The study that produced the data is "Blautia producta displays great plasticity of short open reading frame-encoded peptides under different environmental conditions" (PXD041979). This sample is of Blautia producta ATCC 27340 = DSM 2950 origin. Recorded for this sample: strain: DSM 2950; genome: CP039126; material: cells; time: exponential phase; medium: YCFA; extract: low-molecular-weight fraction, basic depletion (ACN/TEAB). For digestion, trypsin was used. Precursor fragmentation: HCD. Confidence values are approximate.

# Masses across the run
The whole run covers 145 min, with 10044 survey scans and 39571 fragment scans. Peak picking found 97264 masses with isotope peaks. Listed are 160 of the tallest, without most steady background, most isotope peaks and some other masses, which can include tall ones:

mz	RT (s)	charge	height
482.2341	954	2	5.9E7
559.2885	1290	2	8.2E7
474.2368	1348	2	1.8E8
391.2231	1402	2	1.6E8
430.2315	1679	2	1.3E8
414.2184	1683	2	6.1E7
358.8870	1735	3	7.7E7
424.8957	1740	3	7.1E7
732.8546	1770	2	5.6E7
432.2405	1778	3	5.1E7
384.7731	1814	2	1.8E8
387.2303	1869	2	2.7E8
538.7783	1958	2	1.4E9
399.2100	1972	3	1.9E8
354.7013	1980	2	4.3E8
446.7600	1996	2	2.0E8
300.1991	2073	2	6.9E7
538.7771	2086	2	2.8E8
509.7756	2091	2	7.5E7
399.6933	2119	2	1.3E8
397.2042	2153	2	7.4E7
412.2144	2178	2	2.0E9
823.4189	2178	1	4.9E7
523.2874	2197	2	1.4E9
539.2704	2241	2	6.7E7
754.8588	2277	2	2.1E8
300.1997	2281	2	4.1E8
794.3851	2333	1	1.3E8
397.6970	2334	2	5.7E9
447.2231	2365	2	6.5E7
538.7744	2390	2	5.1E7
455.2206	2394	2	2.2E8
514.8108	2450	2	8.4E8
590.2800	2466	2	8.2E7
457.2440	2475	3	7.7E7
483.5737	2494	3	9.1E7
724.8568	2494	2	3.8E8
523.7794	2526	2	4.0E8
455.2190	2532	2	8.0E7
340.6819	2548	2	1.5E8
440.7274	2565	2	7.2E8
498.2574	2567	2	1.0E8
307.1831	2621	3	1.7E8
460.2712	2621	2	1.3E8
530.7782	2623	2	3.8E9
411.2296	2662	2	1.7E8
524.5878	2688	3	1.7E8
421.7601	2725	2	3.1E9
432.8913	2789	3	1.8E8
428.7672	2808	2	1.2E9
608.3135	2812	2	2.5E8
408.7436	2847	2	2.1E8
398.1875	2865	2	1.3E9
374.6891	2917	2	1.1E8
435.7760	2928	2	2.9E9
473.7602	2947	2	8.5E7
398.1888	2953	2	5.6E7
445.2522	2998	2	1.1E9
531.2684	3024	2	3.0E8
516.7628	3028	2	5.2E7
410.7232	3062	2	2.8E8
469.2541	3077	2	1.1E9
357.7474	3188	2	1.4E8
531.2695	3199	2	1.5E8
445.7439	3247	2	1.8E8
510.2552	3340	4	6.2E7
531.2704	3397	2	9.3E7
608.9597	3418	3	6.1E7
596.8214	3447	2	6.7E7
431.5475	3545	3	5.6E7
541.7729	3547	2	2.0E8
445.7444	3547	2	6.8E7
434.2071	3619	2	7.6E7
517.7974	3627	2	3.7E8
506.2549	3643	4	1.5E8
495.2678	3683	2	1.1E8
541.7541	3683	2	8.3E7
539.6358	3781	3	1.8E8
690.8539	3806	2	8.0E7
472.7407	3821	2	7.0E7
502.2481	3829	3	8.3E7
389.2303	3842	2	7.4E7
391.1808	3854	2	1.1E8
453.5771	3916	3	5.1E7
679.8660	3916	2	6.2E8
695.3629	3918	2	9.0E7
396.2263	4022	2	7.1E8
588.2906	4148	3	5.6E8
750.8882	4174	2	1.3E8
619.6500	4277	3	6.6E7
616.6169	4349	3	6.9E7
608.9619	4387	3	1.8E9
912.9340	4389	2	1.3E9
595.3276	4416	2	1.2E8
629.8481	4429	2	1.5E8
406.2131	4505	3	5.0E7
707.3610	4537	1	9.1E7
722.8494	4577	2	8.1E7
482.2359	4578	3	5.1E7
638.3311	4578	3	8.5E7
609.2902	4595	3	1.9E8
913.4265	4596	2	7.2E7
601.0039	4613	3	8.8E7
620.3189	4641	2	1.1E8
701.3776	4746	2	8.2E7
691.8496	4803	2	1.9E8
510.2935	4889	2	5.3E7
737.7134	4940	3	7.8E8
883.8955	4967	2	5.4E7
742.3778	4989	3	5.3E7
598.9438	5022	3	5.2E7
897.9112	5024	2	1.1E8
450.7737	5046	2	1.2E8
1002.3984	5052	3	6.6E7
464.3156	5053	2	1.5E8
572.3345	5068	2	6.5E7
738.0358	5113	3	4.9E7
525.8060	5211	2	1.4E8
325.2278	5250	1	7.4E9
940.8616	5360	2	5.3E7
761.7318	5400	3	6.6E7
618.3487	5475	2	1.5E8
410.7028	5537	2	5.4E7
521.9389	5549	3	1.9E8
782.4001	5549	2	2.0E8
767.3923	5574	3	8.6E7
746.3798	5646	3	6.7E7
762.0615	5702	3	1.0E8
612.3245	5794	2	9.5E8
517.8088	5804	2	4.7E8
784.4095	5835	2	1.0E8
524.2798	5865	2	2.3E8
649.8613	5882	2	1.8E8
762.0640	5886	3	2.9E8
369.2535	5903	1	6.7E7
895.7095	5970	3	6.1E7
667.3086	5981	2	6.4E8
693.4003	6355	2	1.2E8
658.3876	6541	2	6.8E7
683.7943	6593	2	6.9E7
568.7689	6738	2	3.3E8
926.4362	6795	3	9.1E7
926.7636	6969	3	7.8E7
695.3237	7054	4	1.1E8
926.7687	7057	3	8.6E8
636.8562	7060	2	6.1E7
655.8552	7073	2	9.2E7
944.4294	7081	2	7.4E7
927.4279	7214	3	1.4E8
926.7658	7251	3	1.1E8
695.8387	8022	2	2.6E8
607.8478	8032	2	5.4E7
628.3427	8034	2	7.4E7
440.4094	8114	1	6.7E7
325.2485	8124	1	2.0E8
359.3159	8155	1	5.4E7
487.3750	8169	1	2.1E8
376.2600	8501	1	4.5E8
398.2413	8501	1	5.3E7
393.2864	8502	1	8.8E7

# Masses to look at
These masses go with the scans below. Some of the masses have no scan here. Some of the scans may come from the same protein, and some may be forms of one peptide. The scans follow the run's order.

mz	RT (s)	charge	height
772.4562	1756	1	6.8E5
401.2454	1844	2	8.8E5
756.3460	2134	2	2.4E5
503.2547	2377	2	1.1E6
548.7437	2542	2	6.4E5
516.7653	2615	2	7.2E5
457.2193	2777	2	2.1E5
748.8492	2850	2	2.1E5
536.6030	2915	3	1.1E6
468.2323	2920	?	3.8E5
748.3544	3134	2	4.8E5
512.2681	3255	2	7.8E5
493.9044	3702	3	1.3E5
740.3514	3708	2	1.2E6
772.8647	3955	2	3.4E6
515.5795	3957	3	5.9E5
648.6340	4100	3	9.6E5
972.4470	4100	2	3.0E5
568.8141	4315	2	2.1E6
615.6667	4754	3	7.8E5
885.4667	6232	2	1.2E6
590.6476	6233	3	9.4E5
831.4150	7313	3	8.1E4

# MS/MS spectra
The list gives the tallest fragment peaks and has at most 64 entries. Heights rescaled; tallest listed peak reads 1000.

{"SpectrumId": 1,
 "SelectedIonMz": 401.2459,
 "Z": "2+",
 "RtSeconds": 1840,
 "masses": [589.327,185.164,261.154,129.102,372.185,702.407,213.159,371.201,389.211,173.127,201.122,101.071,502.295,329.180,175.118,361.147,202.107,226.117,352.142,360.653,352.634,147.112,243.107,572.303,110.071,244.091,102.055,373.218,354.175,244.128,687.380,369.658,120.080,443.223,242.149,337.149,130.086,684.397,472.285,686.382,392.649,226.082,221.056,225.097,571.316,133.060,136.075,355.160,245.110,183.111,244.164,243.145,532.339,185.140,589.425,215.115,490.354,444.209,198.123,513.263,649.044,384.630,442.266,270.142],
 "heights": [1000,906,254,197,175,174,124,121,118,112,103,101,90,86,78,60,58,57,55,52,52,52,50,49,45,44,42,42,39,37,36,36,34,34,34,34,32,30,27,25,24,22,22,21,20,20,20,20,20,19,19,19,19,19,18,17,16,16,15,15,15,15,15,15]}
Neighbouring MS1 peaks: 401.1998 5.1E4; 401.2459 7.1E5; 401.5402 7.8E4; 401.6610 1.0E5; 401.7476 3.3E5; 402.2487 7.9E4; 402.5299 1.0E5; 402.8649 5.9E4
Interpretation: VISLQNK 99%
Ions assigned: 101.071 (immonium Q), 129.102 (y1-H2O+), 130.086 (y1-NH3+), 147.112 (y1+), 173.127 (internal IS-CO), 183.111 (internal IS-H2O), 185.164 (a2+), 201.122 (internal IS), 213.159 (b2+), 242.149 (internal LQ), 243.107 (internal QN), 243.145 (y2-H2O+), 244.128 (y2-NH3+), 261.154 (y2+), 329.180 (internal SLQ), 371.201 (y3-H2O+), 372.185 (y3-NH3+), 389.211 (y3+), 442.266 (internal ISLQ), 443.223 (internal SLQN), 502.295 (y4+), 571.316 (y5-H2O+), 572.303 (y5-NH3+), 589.327 (y5+), 684.397 (y6-H2O+), 702.407 (y6+)

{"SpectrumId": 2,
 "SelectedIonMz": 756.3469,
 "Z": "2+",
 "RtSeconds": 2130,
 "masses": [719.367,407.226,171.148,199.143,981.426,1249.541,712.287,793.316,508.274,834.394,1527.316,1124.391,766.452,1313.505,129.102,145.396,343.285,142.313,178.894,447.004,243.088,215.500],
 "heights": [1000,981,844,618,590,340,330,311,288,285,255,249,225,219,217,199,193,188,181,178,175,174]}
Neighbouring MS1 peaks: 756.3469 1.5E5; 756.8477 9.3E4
Interpretation: VVANM[Oxidation]M[Oxidation]DPNTPYK 99%
Ions assigned: 129.102 (y1-H2O+), 171.148 (a2+), 199.143 (b2+), 407.226 (y3+), 508.274 (y4+), 719.367 (y6+), 793.316 (b7+), 834.394 (y7+), 981.426 (y8+), 1249.541 (y11-CH4SO+)

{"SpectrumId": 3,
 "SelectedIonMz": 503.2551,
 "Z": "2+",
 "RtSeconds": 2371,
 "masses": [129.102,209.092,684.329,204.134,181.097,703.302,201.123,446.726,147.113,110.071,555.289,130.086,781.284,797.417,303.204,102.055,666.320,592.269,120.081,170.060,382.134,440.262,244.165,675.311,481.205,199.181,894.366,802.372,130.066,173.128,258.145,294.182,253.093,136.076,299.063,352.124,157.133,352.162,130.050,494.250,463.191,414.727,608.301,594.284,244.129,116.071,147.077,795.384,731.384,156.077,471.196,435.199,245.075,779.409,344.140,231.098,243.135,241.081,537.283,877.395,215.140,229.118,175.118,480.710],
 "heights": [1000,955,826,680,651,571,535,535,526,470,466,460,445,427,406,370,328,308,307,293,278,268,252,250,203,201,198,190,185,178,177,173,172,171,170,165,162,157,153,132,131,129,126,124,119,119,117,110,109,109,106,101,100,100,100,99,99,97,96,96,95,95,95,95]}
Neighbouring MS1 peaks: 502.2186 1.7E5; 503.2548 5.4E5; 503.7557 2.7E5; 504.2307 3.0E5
Interpretation: [Gln->pyro-Glu]-QPIEDHVGK 99%
Ions assigned: 102.055 (immonium E), 110.071 (immonium H), 129.102 (y1-H2O+), 130.086 (y1-NH3+), 147.113 (y1+), 181.097 (a2+), 204.134 (y2+), 209.092 (b2+), 215.140 (internal IE-CO), 243.135 (internal IE), 245.075 (internal ED), 253.093 (internal DH), 294.182 (a3+), 303.204 (y3+), 352.162 (internal DHV), 382.134 (internal EDH), 440.262 (y4+), 481.205 (internal EDHV), 494.250 (p-H2O++), 537.283 (y5-H2O+), 555.289 (y5+), 592.269 (internal PIEDH), 666.320 (y6-H2O+), 675.311 (a6+), 684.329 (y6+), 703.302 (b6+), 779.409 (y7-H2O+), 797.417 (y7+), 802.372 (b7+)

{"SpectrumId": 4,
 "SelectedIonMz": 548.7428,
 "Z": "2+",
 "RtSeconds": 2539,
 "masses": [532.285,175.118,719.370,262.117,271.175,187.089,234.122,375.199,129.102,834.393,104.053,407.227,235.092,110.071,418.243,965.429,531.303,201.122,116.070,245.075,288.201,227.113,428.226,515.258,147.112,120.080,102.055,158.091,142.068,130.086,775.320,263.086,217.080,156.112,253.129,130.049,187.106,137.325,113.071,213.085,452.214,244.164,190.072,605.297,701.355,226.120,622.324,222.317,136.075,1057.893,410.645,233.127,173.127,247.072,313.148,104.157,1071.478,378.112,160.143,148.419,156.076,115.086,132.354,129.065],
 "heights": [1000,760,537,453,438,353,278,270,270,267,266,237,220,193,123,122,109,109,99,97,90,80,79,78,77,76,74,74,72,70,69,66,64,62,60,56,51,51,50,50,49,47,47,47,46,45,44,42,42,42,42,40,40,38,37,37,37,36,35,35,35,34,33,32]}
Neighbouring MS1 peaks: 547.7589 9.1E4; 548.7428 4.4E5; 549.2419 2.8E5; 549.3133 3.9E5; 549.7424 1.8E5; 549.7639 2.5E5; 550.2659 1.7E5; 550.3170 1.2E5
Compared with scan 2, this peptide measures about 415.21 Da lighter. Recurring here: that scan's y3+, y6+ and y7+. Moved by the same mass: that scan's b7+ to 378.112 (b3+ here).
Interpretation: MMDPNTPYK 99%
Ions assigned: 104.053 (immonium M), 129.102 (y1-H2O+), 130.086 (y1-NH3+), 136.075 (immonium Y), 147.112 (y1+), 235.092 (a2+), 245.075 (b2-H2O+), 263.086 (b2+), 313.148 (internal PNT), 378.112 (b3+), 407.227 (y3+), 605.297 (y5-NH3+), 622.324 (y5+), 701.355 (y6-H2O+), 719.370 (y6+), 834.393 (y7+), 965.429 (y8+)

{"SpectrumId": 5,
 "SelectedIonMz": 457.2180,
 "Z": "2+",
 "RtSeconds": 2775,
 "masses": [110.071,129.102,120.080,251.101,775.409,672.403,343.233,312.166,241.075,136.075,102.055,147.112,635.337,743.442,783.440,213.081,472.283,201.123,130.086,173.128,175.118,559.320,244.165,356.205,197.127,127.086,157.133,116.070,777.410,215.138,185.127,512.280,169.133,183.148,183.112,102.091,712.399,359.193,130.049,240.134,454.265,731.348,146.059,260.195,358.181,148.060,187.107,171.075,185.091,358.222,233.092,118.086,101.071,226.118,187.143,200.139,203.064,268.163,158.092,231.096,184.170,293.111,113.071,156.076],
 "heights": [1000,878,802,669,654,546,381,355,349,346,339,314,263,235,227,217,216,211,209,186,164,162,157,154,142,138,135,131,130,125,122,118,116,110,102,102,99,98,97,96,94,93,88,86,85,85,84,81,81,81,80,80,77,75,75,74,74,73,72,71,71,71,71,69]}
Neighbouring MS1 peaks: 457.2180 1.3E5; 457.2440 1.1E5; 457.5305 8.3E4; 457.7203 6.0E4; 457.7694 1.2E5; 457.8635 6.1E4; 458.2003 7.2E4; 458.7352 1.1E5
Interpretation: DYYEPVK 80%
Ions assigned: 102.055 (immonium E), 129.102 (y1-H2O+), 130.086 (y1-NH3+), 136.075 (immonium Y), 147.112 (y1+), 251.101 (a2+), 343.233 (y3+), 454.265 (y4-H2O+), 472.283 (y4+), 635.337 (y5+)

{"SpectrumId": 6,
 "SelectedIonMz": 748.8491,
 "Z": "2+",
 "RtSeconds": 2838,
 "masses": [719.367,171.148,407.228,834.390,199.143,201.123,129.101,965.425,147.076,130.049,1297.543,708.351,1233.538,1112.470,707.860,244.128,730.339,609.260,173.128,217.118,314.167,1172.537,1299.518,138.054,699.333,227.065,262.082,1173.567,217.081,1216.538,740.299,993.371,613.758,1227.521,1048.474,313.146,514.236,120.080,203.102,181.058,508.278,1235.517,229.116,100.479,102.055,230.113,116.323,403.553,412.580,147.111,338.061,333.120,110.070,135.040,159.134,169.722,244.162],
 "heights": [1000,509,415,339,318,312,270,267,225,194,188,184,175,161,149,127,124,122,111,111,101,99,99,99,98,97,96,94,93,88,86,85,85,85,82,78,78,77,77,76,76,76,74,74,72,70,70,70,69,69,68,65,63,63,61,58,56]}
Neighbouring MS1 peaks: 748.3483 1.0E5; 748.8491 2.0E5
Interpretation: VVANM[Oxidation]MDPNTPYK isolated at M+1 98%
Ions assigned: 129.101 (y1-H2O+), 147.111 (y1+), 171.148 (a2+), 199.143 (b2+), 262.082 (internal NM[Oxidation]), 313.146 (internal PNT), 333.120 (internal ANM[Oxidation]), 407.228 (y3+), 508.278 (y4+), 514.236 (b5-NH3+), 613.758 (y10++), 719.367 (y6+), 834.390 (y7+), 965.425 (y8+), 1048.474 (y9-CH4SO+), 1112.470 (y9+), 1297.543 (y11+)

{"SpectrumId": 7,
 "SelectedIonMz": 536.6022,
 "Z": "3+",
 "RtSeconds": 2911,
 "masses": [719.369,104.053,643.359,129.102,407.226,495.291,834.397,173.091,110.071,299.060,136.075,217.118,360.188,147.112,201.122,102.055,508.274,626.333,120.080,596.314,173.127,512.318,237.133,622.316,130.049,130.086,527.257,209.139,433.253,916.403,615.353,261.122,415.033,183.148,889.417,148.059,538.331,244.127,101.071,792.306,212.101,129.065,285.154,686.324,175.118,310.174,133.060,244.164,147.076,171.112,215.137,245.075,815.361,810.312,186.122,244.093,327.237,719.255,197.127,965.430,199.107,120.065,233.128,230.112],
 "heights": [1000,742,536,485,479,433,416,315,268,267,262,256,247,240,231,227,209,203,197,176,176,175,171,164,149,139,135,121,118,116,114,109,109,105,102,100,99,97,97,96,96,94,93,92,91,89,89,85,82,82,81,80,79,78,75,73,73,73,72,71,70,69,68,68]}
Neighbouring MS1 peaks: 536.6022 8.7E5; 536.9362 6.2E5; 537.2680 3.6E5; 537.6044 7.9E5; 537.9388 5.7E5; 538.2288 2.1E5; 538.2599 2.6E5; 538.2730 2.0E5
Against scan 4, this peptide measures about 511.31 Da heavier. The peaks in common include scan 4's y1+, y3+, y5+, y6+, y7+ and y8+. Shifted by that mass: that scan's b3+ to 889.417 (b8+ here).
Interpretation: KVVANMMDPNTPYK 99%
Ions assigned: 104.053 (immonium M), 129.102 (y1-H2O+), 130.086 (y1-NH3+), 136.075 (immonium Y), 147.076 (y2-NH3++), 147.112 (y1+), 171.112 (internal VA), 199.107 (internal TP), 212.101 (internal PN), 233.128 (internal PY-CO), 261.122 (internal PY), 285.154 (internal VAN), 310.174 (y2+), 327.237 (b3+), 360.188 (y6++), 407.226 (y3+), 495.291 (b5-NH3+), 508.274 (y4+), 512.318 (b5+), 622.316 (y5+), 626.333 (b6-NH3+), 643.359 (b6+), 719.369 (y6+), 834.397 (y7+), 889.417 (b8+), 965.430 (y8+)

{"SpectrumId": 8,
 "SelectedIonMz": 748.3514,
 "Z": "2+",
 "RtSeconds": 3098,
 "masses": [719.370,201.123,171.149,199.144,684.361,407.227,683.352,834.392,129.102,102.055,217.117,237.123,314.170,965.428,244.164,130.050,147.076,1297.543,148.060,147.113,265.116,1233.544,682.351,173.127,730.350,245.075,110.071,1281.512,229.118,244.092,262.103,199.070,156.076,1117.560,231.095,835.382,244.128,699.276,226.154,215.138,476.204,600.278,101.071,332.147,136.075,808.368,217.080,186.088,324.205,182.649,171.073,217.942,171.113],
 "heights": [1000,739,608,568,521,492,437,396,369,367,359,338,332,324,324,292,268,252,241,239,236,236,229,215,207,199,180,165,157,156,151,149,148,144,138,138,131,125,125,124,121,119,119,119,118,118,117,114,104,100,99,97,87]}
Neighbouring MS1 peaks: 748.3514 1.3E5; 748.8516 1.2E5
Relative to scan 2, this peptide measures about 15.99 Da lighter. The peaks in common include scan 2's b2+, y3+, y6+ and y7+. Moved by the same mass: scan 2's y8+ to 965.428.
Interpretation: VVANM[Oxidation]MDPNTPYK 95%
Ions assigned: 129.102 (y1-H2O+), 136.075 (immonium Y), 147.113 (y1+), 171.149 (a2+), 199.144 (b2+), 407.227 (y3+), 719.370 (y6+), 834.392 (y7+), 965.428 (y8+), 1233.544 (y11-CH4SO+), 1297.543 (y11+)

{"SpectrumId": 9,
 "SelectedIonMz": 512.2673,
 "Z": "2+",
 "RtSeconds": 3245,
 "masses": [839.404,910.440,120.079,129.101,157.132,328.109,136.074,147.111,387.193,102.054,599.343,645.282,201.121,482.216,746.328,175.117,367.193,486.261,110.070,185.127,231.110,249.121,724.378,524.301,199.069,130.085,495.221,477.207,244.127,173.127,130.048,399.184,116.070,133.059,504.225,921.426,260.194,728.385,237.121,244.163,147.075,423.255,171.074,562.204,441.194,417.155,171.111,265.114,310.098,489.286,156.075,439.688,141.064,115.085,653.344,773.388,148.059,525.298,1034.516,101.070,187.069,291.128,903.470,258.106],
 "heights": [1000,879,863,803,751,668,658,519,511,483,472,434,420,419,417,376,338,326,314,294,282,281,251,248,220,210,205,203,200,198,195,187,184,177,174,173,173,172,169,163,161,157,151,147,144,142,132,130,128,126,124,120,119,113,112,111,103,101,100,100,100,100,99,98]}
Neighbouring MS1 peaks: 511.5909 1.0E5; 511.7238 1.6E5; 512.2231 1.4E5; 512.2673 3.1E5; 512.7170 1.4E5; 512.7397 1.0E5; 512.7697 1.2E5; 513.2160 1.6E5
Interpretation: IADAETYLK 90%
Ions assigned: 102.054 (immonium E), 129.101 (y1-H2O+), 130.085 (y1-NH3+), 136.074 (immonium Y), 147.111 (y1+), 157.132 (a2+), 185.127 (b2+), 258.106 (internal ADA), 260.194 (y2+), 417.155 (internal DAET), 423.255 (y3+), 482.216 (b5-H2O+), 524.301 (y4+), 653.344 (y5+), 724.378 (y6+), 746.328 (b7-H2O+), 839.404 (y7+), 910.440 (y8+)

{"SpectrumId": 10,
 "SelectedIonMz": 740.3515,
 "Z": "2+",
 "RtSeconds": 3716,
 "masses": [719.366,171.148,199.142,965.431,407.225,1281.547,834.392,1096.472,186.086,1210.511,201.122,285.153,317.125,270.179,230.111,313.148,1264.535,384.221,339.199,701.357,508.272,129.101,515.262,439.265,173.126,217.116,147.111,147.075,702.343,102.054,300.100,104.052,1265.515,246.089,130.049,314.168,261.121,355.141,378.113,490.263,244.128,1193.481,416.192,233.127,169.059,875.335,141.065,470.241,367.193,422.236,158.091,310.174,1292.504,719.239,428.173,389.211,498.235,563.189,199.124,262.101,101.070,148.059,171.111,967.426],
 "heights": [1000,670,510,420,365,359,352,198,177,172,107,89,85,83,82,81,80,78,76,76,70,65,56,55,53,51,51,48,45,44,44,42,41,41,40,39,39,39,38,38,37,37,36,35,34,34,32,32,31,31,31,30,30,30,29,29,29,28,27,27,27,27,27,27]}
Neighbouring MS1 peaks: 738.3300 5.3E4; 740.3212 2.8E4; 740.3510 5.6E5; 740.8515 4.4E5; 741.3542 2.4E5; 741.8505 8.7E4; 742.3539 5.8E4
Relative to scan 8, this peptide measures about 16.00 Da lighter. Shared peaks include that scan's b2+, y1+, y3+, y6+, y7+ and y8+. Moved by the same mass: that scan's y11+ to 1281.547.
Interpretation: VVANMMDPNTPYK 99%
Ions assigned: 104.052 (immonium M), 129.101 (y1-H2O+), 147.111 (y1+), 158.091 (internal AN-CO), 171.111 (internal VA), 171.148 (a2+), 186.086 (internal AN), 199.142 (b2+), 233.127 (internal PY-CO), 246.089 (internal NM), 261.121 (internal PY), 270.179 (b3+), 285.153 (internal VAN), 310.174 (y2+), 313.148 (internal PNT), 317.125 (internal ANM), 367.193 (b4-NH3+), 378.113 (internal MMD), 384.221 (b4+), 407.225 (y3+), 416.192 (internal VANM), 428.173 (internal DPNT), 490.263 (y4-H2O+), 498.235 (b5-NH3+), 508.272 (y4+), 515.262 (b5+), 701.357 (y6-H2O+), 702.343 (y6-NH3+), 719.366 (y6+), 834.392 (y7+), 965.431 (y8+), 1096.472 (y9+), 1193.481 (y10-NH3+), 1210.511 (y10+), 1281.547 (y11+)

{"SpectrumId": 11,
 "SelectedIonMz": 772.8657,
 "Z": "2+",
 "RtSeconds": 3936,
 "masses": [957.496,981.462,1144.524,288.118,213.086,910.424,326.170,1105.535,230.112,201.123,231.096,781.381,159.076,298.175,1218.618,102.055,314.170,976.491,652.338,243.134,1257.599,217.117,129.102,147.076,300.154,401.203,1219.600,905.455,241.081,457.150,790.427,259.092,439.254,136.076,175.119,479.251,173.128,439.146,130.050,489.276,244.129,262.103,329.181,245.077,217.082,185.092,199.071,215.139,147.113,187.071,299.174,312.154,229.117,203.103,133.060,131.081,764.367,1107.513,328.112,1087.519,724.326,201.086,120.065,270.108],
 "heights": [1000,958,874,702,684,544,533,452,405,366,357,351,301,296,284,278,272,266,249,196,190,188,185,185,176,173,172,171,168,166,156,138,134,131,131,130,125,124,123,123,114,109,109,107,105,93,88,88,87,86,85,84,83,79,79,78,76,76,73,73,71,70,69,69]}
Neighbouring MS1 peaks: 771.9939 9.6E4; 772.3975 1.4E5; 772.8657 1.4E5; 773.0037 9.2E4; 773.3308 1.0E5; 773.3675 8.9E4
Interpretation: TGELYAEEYGSGIR 99%
Ions assigned: 102.055 (immonium E), 131.081 (a2+), 136.076 (immonium Y), 159.076 (b2+), 175.119 (y1+), 270.108 (b3-H2O+), 288.118 (b3+), 300.154 (internal GEL), 401.203 (b4+), 489.276 (y5+), 652.338 (y6+), 781.381 (y7+), 910.424 (y8+), 981.462 (y9+), 1144.524 (y10+), 1257.599 (y11+)

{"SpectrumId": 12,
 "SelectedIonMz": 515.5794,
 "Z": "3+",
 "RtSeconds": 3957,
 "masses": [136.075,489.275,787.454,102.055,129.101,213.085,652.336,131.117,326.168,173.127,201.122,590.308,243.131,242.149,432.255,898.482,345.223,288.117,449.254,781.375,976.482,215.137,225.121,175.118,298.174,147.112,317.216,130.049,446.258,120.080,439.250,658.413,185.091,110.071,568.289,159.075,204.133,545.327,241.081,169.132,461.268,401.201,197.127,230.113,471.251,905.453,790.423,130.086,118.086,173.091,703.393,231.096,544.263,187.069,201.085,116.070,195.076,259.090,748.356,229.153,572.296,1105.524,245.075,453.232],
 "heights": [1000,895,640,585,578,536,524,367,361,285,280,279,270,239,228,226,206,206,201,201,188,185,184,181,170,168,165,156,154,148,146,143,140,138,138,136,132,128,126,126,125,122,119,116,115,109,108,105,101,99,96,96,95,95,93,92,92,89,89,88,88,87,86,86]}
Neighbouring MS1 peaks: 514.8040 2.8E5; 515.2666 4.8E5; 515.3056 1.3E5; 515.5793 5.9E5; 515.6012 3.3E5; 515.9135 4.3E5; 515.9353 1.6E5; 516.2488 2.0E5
Same neutral mass as scan 11, in a different charge state and at about the same time. Recurring here: that scan's b2+, b3+, b4+, y1+, y5+, y6+ and y7+.
Interpretation: TGELYAEEYGSGIR 99%
Ions assigned: 102.055 (immonium E), 136.075 (immonium Y), 159.075 (b2+), 175.118 (y1+), 288.117 (b3+), 345.223 (y3+), 401.201 (b4+), 432.255 (y4+), 489.275 (y5+), 652.336 (y6+), 781.375 (y7+)

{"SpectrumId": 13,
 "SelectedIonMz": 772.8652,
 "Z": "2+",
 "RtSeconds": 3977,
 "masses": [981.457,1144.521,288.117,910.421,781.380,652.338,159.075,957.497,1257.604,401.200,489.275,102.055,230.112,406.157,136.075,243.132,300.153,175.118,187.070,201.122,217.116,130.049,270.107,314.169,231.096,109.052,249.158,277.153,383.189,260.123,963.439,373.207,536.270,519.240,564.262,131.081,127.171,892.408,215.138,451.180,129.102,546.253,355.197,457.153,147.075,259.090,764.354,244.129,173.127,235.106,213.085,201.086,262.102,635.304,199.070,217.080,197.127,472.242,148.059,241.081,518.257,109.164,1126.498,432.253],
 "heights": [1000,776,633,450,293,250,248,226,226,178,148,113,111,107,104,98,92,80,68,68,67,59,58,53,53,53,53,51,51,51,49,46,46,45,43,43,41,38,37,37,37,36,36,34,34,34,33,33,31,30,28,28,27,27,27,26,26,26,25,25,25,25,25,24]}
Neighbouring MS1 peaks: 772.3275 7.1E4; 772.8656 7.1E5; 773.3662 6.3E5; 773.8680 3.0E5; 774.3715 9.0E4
The same neutral mass as scan 12, in a different charge state and at about the same time. Recurring here: that scan's b2+, b3+, b4+, y1+, y4+, y5+, y6+ and y7+.
Interpretation: TGELYAEEYGSGIR 99%
Ions assigned: 102.055 (immonium E), 131.081 (a2+), 136.075 (immonium Y), 159.075 (b2+), 175.118 (y1+), 187.070 (internal GE), 201.086 (internal AE), 215.138 (internal EL-CO), 231.096 (internal EE-CO), 235.106 (internal YA), 241.081 (internal EE-H2O), 243.132 (internal EL), 249.158 (internal LY-CO), 259.090 (internal EE), 260.123 (a3+), 270.107 (b3-H2O+), 277.153 (internal LY), 288.117 (b3+), 300.153 (internal GEL), 373.207 (a4+), 383.189 (b4-H2O+), 401.200 (b4+), 432.253 (y4+), 489.275 (y5+), 536.270 (a5+), 546.253 (b5-H2O+), 564.262 (b5+), 635.304 (b6+), 652.338 (y6+), 781.380 (y7+), 892.408 (y8-H2O+), 910.421 (y8+), 963.439 (y9-H2O+), 981.457 (y9+), 1144.521 (y10+), 1257.604 (y11+)

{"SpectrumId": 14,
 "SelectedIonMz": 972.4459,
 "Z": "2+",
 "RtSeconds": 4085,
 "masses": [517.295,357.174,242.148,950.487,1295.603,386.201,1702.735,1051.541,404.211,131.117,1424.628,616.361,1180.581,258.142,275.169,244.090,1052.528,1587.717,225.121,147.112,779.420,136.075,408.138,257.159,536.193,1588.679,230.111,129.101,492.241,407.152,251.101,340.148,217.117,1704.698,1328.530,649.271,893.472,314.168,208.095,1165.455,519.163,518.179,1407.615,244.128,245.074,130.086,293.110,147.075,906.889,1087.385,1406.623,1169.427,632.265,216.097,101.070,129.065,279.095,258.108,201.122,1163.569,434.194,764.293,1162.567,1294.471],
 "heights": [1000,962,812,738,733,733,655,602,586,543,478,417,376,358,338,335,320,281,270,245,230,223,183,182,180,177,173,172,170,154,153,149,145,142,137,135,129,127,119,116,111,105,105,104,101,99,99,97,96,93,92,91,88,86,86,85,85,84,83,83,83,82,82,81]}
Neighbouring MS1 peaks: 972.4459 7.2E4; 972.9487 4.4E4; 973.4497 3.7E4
Interpretation: IQDYEDETGNYVIEQK 99%
Ions assigned: 101.070 (immonium Q), 129.101 (y1-H2O+), 130.086 (y1-NH3+), 136.075 (immonium Y), 147.112 (y1+), 216.097 (internal QD-CO), 225.121 (b2-NH3+), 230.111 (internal EQ-CO), 242.148 (b2+), 244.090 (internal QD), 245.074 (internal ED), 251.101 (internal DY-CO), 257.159 (y2-H2O+), 258.108 (internal EQ), 258.142 (y2-NH3+), 275.169 (y2+), 279.095 (internal DY), 293.110 (internal YE), 340.148 (b3-NH3+), 357.174 (b3+), 386.201 (y3-H2O+), 404.211 (y3+), 407.152 (internal QDY), 408.138 (internal DYE), 517.295 (y4+), 536.193 (internal QDYE), 616.361 (y5+), 779.420 (y6+), 893.472 (y7+), 906.889 (y15-H2O++), 950.487 (y8+), 1051.541 (y9+), 1162.567 (y10-H2O+), 1163.569 (y10-H2O+ M+1), 1165.455 (b10+), 1180.581 (y10+), 1295.603 (y11+), 1406.623 (y12-H2O+), 1407.615 (y12-NH3+), 1587.717 (y13+), 1702.735 (y14+)

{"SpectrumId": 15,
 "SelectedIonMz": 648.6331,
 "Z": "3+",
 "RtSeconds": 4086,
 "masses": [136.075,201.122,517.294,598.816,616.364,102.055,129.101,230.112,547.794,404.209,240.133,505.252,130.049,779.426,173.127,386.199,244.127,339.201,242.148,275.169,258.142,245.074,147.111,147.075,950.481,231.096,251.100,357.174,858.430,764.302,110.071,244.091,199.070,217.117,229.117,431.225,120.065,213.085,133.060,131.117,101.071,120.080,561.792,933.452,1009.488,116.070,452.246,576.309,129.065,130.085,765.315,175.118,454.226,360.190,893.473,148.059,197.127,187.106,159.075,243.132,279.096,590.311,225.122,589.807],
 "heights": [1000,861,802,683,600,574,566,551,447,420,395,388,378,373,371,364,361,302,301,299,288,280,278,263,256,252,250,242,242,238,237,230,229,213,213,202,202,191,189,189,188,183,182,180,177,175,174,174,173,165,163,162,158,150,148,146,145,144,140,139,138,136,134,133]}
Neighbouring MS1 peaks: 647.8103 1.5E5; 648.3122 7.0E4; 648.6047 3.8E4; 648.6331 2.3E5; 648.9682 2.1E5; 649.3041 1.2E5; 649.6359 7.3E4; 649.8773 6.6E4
The same neutral mass as scan 14, at another charge and at about the same time. The peaks in common include scan 14's y1+, y2+, y3+, y4+, y5+, y6+, y7+ and y8+.
Interpretation: IQDYEDETGNYVIEQK 99%
Ions assigned: 101.071 (immonium Q), 102.055 (immonium E), 129.101 (y1-H2O+), 130.085 (y1-NH3+), 136.075 (immonium Y), 147.111 (y1+), 225.122 (b2-NH3+), 242.148 (b2+), 258.142 (y2-NH3+), 275.169 (y2+), 357.174 (b3+), 386.199 (y3-H2O+), 404.209 (y3+), 517.294 (y4+), 616.364 (y5+), 764.302 (b6+), 779.426 (y6+), 893.473 (y7+), 933.452 (y8-NH3+), 950.481 (y8+)

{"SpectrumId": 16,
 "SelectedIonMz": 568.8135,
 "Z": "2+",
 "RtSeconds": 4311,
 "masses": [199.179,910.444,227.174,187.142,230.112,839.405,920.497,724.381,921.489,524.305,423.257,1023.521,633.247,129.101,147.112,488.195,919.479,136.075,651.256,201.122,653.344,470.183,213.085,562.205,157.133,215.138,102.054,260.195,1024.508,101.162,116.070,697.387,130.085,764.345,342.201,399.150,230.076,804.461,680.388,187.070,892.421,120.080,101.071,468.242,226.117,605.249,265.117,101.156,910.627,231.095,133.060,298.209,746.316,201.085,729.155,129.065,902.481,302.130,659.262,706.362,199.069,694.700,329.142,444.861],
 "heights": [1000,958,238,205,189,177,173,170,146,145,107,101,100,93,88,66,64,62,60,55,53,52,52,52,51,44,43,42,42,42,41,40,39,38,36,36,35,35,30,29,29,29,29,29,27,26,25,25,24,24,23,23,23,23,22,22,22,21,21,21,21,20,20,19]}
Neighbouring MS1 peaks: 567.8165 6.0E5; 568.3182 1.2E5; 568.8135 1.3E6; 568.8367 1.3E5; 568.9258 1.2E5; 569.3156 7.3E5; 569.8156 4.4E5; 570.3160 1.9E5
Against scan 9, this peptide measures about 113.09 Da heavier. Shared peaks include that scan's y1+, y2+, y3+, y4+, y5+, y6+, y7+ and y8+.
Interpretation: LIADAETYLK 99%
Ions assigned: 102.054 (immonium E), 129.101 (y1-H2O+), 130.085 (y1-NH3+), 136.075 (immonium Y), 147.112 (y1+), 187.070 (internal AD), 199.179 (a2+), 201.085 (internal AE), 213.085 (internal ET-H2O), 227.174 (b2+), 231.095 (internal ET), 260.195 (y2+), 265.117 (internal TY), 298.209 (b3+), 302.130 (internal AET), 423.257 (y3+), 524.305 (y4+), 653.344 (y5+), 706.362 (y6-H2O+), 724.381 (y6+), 839.405 (y7+), 910.444 (y8+), 1023.521 (y9+)

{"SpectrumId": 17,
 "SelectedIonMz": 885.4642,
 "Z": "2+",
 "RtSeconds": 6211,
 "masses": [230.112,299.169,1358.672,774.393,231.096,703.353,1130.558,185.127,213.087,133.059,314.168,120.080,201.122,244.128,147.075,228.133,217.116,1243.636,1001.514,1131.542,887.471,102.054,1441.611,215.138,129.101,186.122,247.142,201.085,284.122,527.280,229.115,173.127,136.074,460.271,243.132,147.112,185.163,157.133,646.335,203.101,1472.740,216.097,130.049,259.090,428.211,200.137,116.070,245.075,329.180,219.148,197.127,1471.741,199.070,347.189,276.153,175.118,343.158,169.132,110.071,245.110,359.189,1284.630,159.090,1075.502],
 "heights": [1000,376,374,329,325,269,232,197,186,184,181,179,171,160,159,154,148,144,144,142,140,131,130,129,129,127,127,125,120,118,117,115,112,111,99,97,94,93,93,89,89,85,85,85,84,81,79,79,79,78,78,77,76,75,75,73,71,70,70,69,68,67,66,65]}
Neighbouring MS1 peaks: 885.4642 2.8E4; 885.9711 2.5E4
Interpretation: ALNIDLENLAGGELAEK 99%
Ions assigned: 102.054 (immonium E), 129.101 (y1-H2O+), 147.112 (y1+), 157.133 (a2+), 185.127 (b2+), 276.153 (y2+), 299.169 (b3+), 314.168 (internal ELA), 329.180 (y3-H2O+), 343.158 (internal NID), 347.189 (y3+), 428.211 (internal ENLA), 460.271 (y4+), 527.280 (b5+), 646.335 (y6+), 703.353 (y7+), 774.393 (y8+), 887.471 (y9+), 1001.514 (y10+), 1130.558 (y11+), 1243.636 (y12+), 1358.672 (y13+), 1471.741 (y14+), 1472.740 (y14+ M+1)

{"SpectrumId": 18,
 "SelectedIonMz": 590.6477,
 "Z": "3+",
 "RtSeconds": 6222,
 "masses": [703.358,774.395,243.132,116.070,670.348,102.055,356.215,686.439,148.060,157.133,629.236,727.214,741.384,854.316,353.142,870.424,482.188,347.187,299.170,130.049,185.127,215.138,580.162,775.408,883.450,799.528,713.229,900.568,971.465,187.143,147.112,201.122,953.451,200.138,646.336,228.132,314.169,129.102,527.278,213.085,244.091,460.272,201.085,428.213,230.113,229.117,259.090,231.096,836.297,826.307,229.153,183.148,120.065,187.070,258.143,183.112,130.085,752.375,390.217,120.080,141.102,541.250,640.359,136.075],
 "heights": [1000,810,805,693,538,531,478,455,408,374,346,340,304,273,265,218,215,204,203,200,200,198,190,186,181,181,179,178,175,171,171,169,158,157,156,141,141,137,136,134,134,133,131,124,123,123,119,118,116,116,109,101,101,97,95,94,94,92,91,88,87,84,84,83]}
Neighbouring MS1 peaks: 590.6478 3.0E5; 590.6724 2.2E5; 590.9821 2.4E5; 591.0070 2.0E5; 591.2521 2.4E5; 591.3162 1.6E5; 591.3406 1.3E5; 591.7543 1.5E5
The same neutral mass as scan 17, in a different charge state and at about the same time. Shared peaks include that scan's b3+, b5+, y1+, y3+, y4+, y6+, y7+ and y8+.
Interpretation: ALNIDLENLAGGELAEK 99%
Ions assigned: 102.055 (immonium E), 129.102 (y1-H2O+), 130.085 (y1-NH3+), 147.112 (y1+), 157.133 (a2+), 185.127 (b2+), 244.091 (internal GGE), 258.143 (y2-H2O+), 299.170 (b3+), 314.169 (internal ELA), 347.187 (y3+), 428.213 (internal ENLA), 460.272 (y4+), 527.278 (b5+), 640.359 (b6+), 646.336 (y6+), 703.358 (y7+), 752.375 (b7-NH3+), 774.395 (y8+), 883.450 (b8+)

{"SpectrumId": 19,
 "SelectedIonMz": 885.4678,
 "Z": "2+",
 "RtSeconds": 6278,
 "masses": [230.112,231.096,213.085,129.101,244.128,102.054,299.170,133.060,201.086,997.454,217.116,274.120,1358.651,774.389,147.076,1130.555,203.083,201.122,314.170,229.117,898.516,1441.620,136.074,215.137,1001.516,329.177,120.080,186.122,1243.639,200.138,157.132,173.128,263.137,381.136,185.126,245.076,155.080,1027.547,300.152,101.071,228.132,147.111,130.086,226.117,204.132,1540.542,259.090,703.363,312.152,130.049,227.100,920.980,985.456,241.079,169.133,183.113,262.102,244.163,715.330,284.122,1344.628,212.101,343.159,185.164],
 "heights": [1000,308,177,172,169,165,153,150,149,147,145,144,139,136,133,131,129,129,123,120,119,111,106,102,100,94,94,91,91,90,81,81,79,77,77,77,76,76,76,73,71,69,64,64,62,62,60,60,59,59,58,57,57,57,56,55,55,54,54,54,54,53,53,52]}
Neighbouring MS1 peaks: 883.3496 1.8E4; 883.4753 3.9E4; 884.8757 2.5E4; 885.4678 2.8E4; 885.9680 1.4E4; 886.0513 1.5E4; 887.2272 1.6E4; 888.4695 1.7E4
Same neutral mass as scan 18, at another charge. Recurring here: scan 18's b2+, b3+, y1+, y7+ and y8+.
Interpretation: ALNIDLENLAGGELAEK 90%
Ions assigned: 102.054 (immonium E), 129.101 (y1-H2O+), 130.086 (y1-NH3+), 147.111 (y1+), 157.132 (a2+), 185.126 (b2+), 299.170 (b3+), 329.177 (y3-H2O+), 703.363 (y7+), 774.389 (y8+), 1001.516 (y10+), 1130.555 (y11+), 1243.639 (y12+), 1358.651 (y13+)

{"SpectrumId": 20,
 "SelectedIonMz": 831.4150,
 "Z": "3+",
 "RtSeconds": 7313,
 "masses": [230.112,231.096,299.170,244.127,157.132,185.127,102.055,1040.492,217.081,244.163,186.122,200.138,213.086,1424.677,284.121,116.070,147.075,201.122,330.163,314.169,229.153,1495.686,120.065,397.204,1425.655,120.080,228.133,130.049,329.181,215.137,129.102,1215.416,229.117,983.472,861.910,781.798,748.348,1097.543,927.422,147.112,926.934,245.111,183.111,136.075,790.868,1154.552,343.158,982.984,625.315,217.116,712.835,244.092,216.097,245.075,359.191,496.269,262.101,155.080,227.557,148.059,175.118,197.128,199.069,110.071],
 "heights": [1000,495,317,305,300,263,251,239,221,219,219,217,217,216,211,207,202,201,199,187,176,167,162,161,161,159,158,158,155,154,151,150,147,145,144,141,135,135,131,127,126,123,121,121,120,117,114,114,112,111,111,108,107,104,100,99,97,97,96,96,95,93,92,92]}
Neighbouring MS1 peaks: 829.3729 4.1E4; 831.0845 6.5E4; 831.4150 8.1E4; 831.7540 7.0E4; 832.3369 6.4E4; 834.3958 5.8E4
Interpretation: ALNIDLENLAGGELAEKFEDAMK isolated at M+1 60%; else ALNIDLEN[Deamidated]LAGGELAEKFEDAMK 20%; else ALN[Deamidated]IDLENLAGGELAEKFEDAMK 10%
Ions assigned, taking the likeliest candidate: 102.055 (immonium E), 120.080 (immonium F), 129.102 (y1-H2O+), 147.112 (y1+), 157.132 (a2+), 185.127 (b2+), 244.092 (internal GGE), 299.170 (b3+), 314.169 (internal ELA), 329.181 (internal AEK), 343.158 (internal NID), 712.835 (y13++), 748.348 (y14++), 861.910 (y16++), 982.984 (y18++), 1040.492 (y19++), 1424.677 (y13+), 1495.686 (y14+)

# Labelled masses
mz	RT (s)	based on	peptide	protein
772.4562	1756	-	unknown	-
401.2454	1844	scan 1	VISLQNK	Galactoside ABC transporter permease (A0ABX6JHY8)
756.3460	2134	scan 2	VVANM[Oxidation]M[Oxidation]DPNTPYK	Replication terminator protein (A0ABX6JAL7)
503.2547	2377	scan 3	[Gln->pyro-Glu]-QPIEDHVGK	Galactoside ABC transporter permease (A0ABX6JHY8)
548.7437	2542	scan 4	MMDPNTPYK	Replication terminator protein (A0ABX6JAL7)
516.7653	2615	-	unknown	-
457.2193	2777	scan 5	DYYEPVK (uncertain)	Galactoside ABC transporter permease (A0ABX6JHY8), if the peptide is right
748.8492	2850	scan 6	VVANM[Oxidation]MDPNTPYK isolated at M+1	Replication terminator protein (A0ABX6JAL7)
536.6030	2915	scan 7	KVVANMMDPNTPYK	Replication terminator protein (A0ABX6JAL7)
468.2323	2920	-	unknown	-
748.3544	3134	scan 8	VVANM[Oxidation]MDPNTPYK	Replication terminator protein (A0ABX6JAL7)
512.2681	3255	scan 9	IADAETYLK	Galactoside ABC transporter permease (A0ABX6JHY8)
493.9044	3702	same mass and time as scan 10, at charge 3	VVANMMDPNTPYK	Replication terminator protein (A0ABX6JAL7)
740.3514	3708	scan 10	VVANMMDPNTPYK	Replication terminator protein (A0ABX6JAL7)
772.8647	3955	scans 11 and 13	TGELYAEEYGSGIR	Replication terminator protein (A0ABX6JAL7)
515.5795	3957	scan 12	TGELYAEEYGSGIR	Replication terminator protein (A0ABX6JAL7)
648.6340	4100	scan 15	IQDYEDETGNYVIEQK	Replication terminator protein (A0ABX6JAL7)
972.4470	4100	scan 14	IQDYEDETGNYVIEQK	Replication terminator protein (A0ABX6JAL7)
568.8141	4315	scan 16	LIADAETYLK	Galactoside ABC transporter permease (A0ABX6JHY8)
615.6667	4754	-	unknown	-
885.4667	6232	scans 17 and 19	ALNIDLENLAGGELAEK	Replication terminator protein (A0ABX6JAL7)
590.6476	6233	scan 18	ALNIDLENLAGGELAEK	Replication terminator protein (A0ABX6JAL7)
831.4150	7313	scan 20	ALNIDLENLAGGELAEKFEDAMK isolated at M+1 (uncertain)	Replication terminator protein (A0ABX6JAL7)

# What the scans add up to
- Scans 1, 3, 9 and 16: 4 peptides of Galactoside ABC transporter permease (GXM18_24950, A0ABX6JHY8). These scans cover residues 19-27, 43-49 and 92-101 of its 551 residues. Scan 5 may belong here too.
- Scans 2, 4, 6, 7, 8, 10, 11, 12, 13, 14, 15, 17, 18, 19 and 20: 7 peptides of Replication terminator protein (GXM18_17720, A0ABX6JAL7). These scans cover residues 2-38, 86-99 and 104-119 of its 124 residues.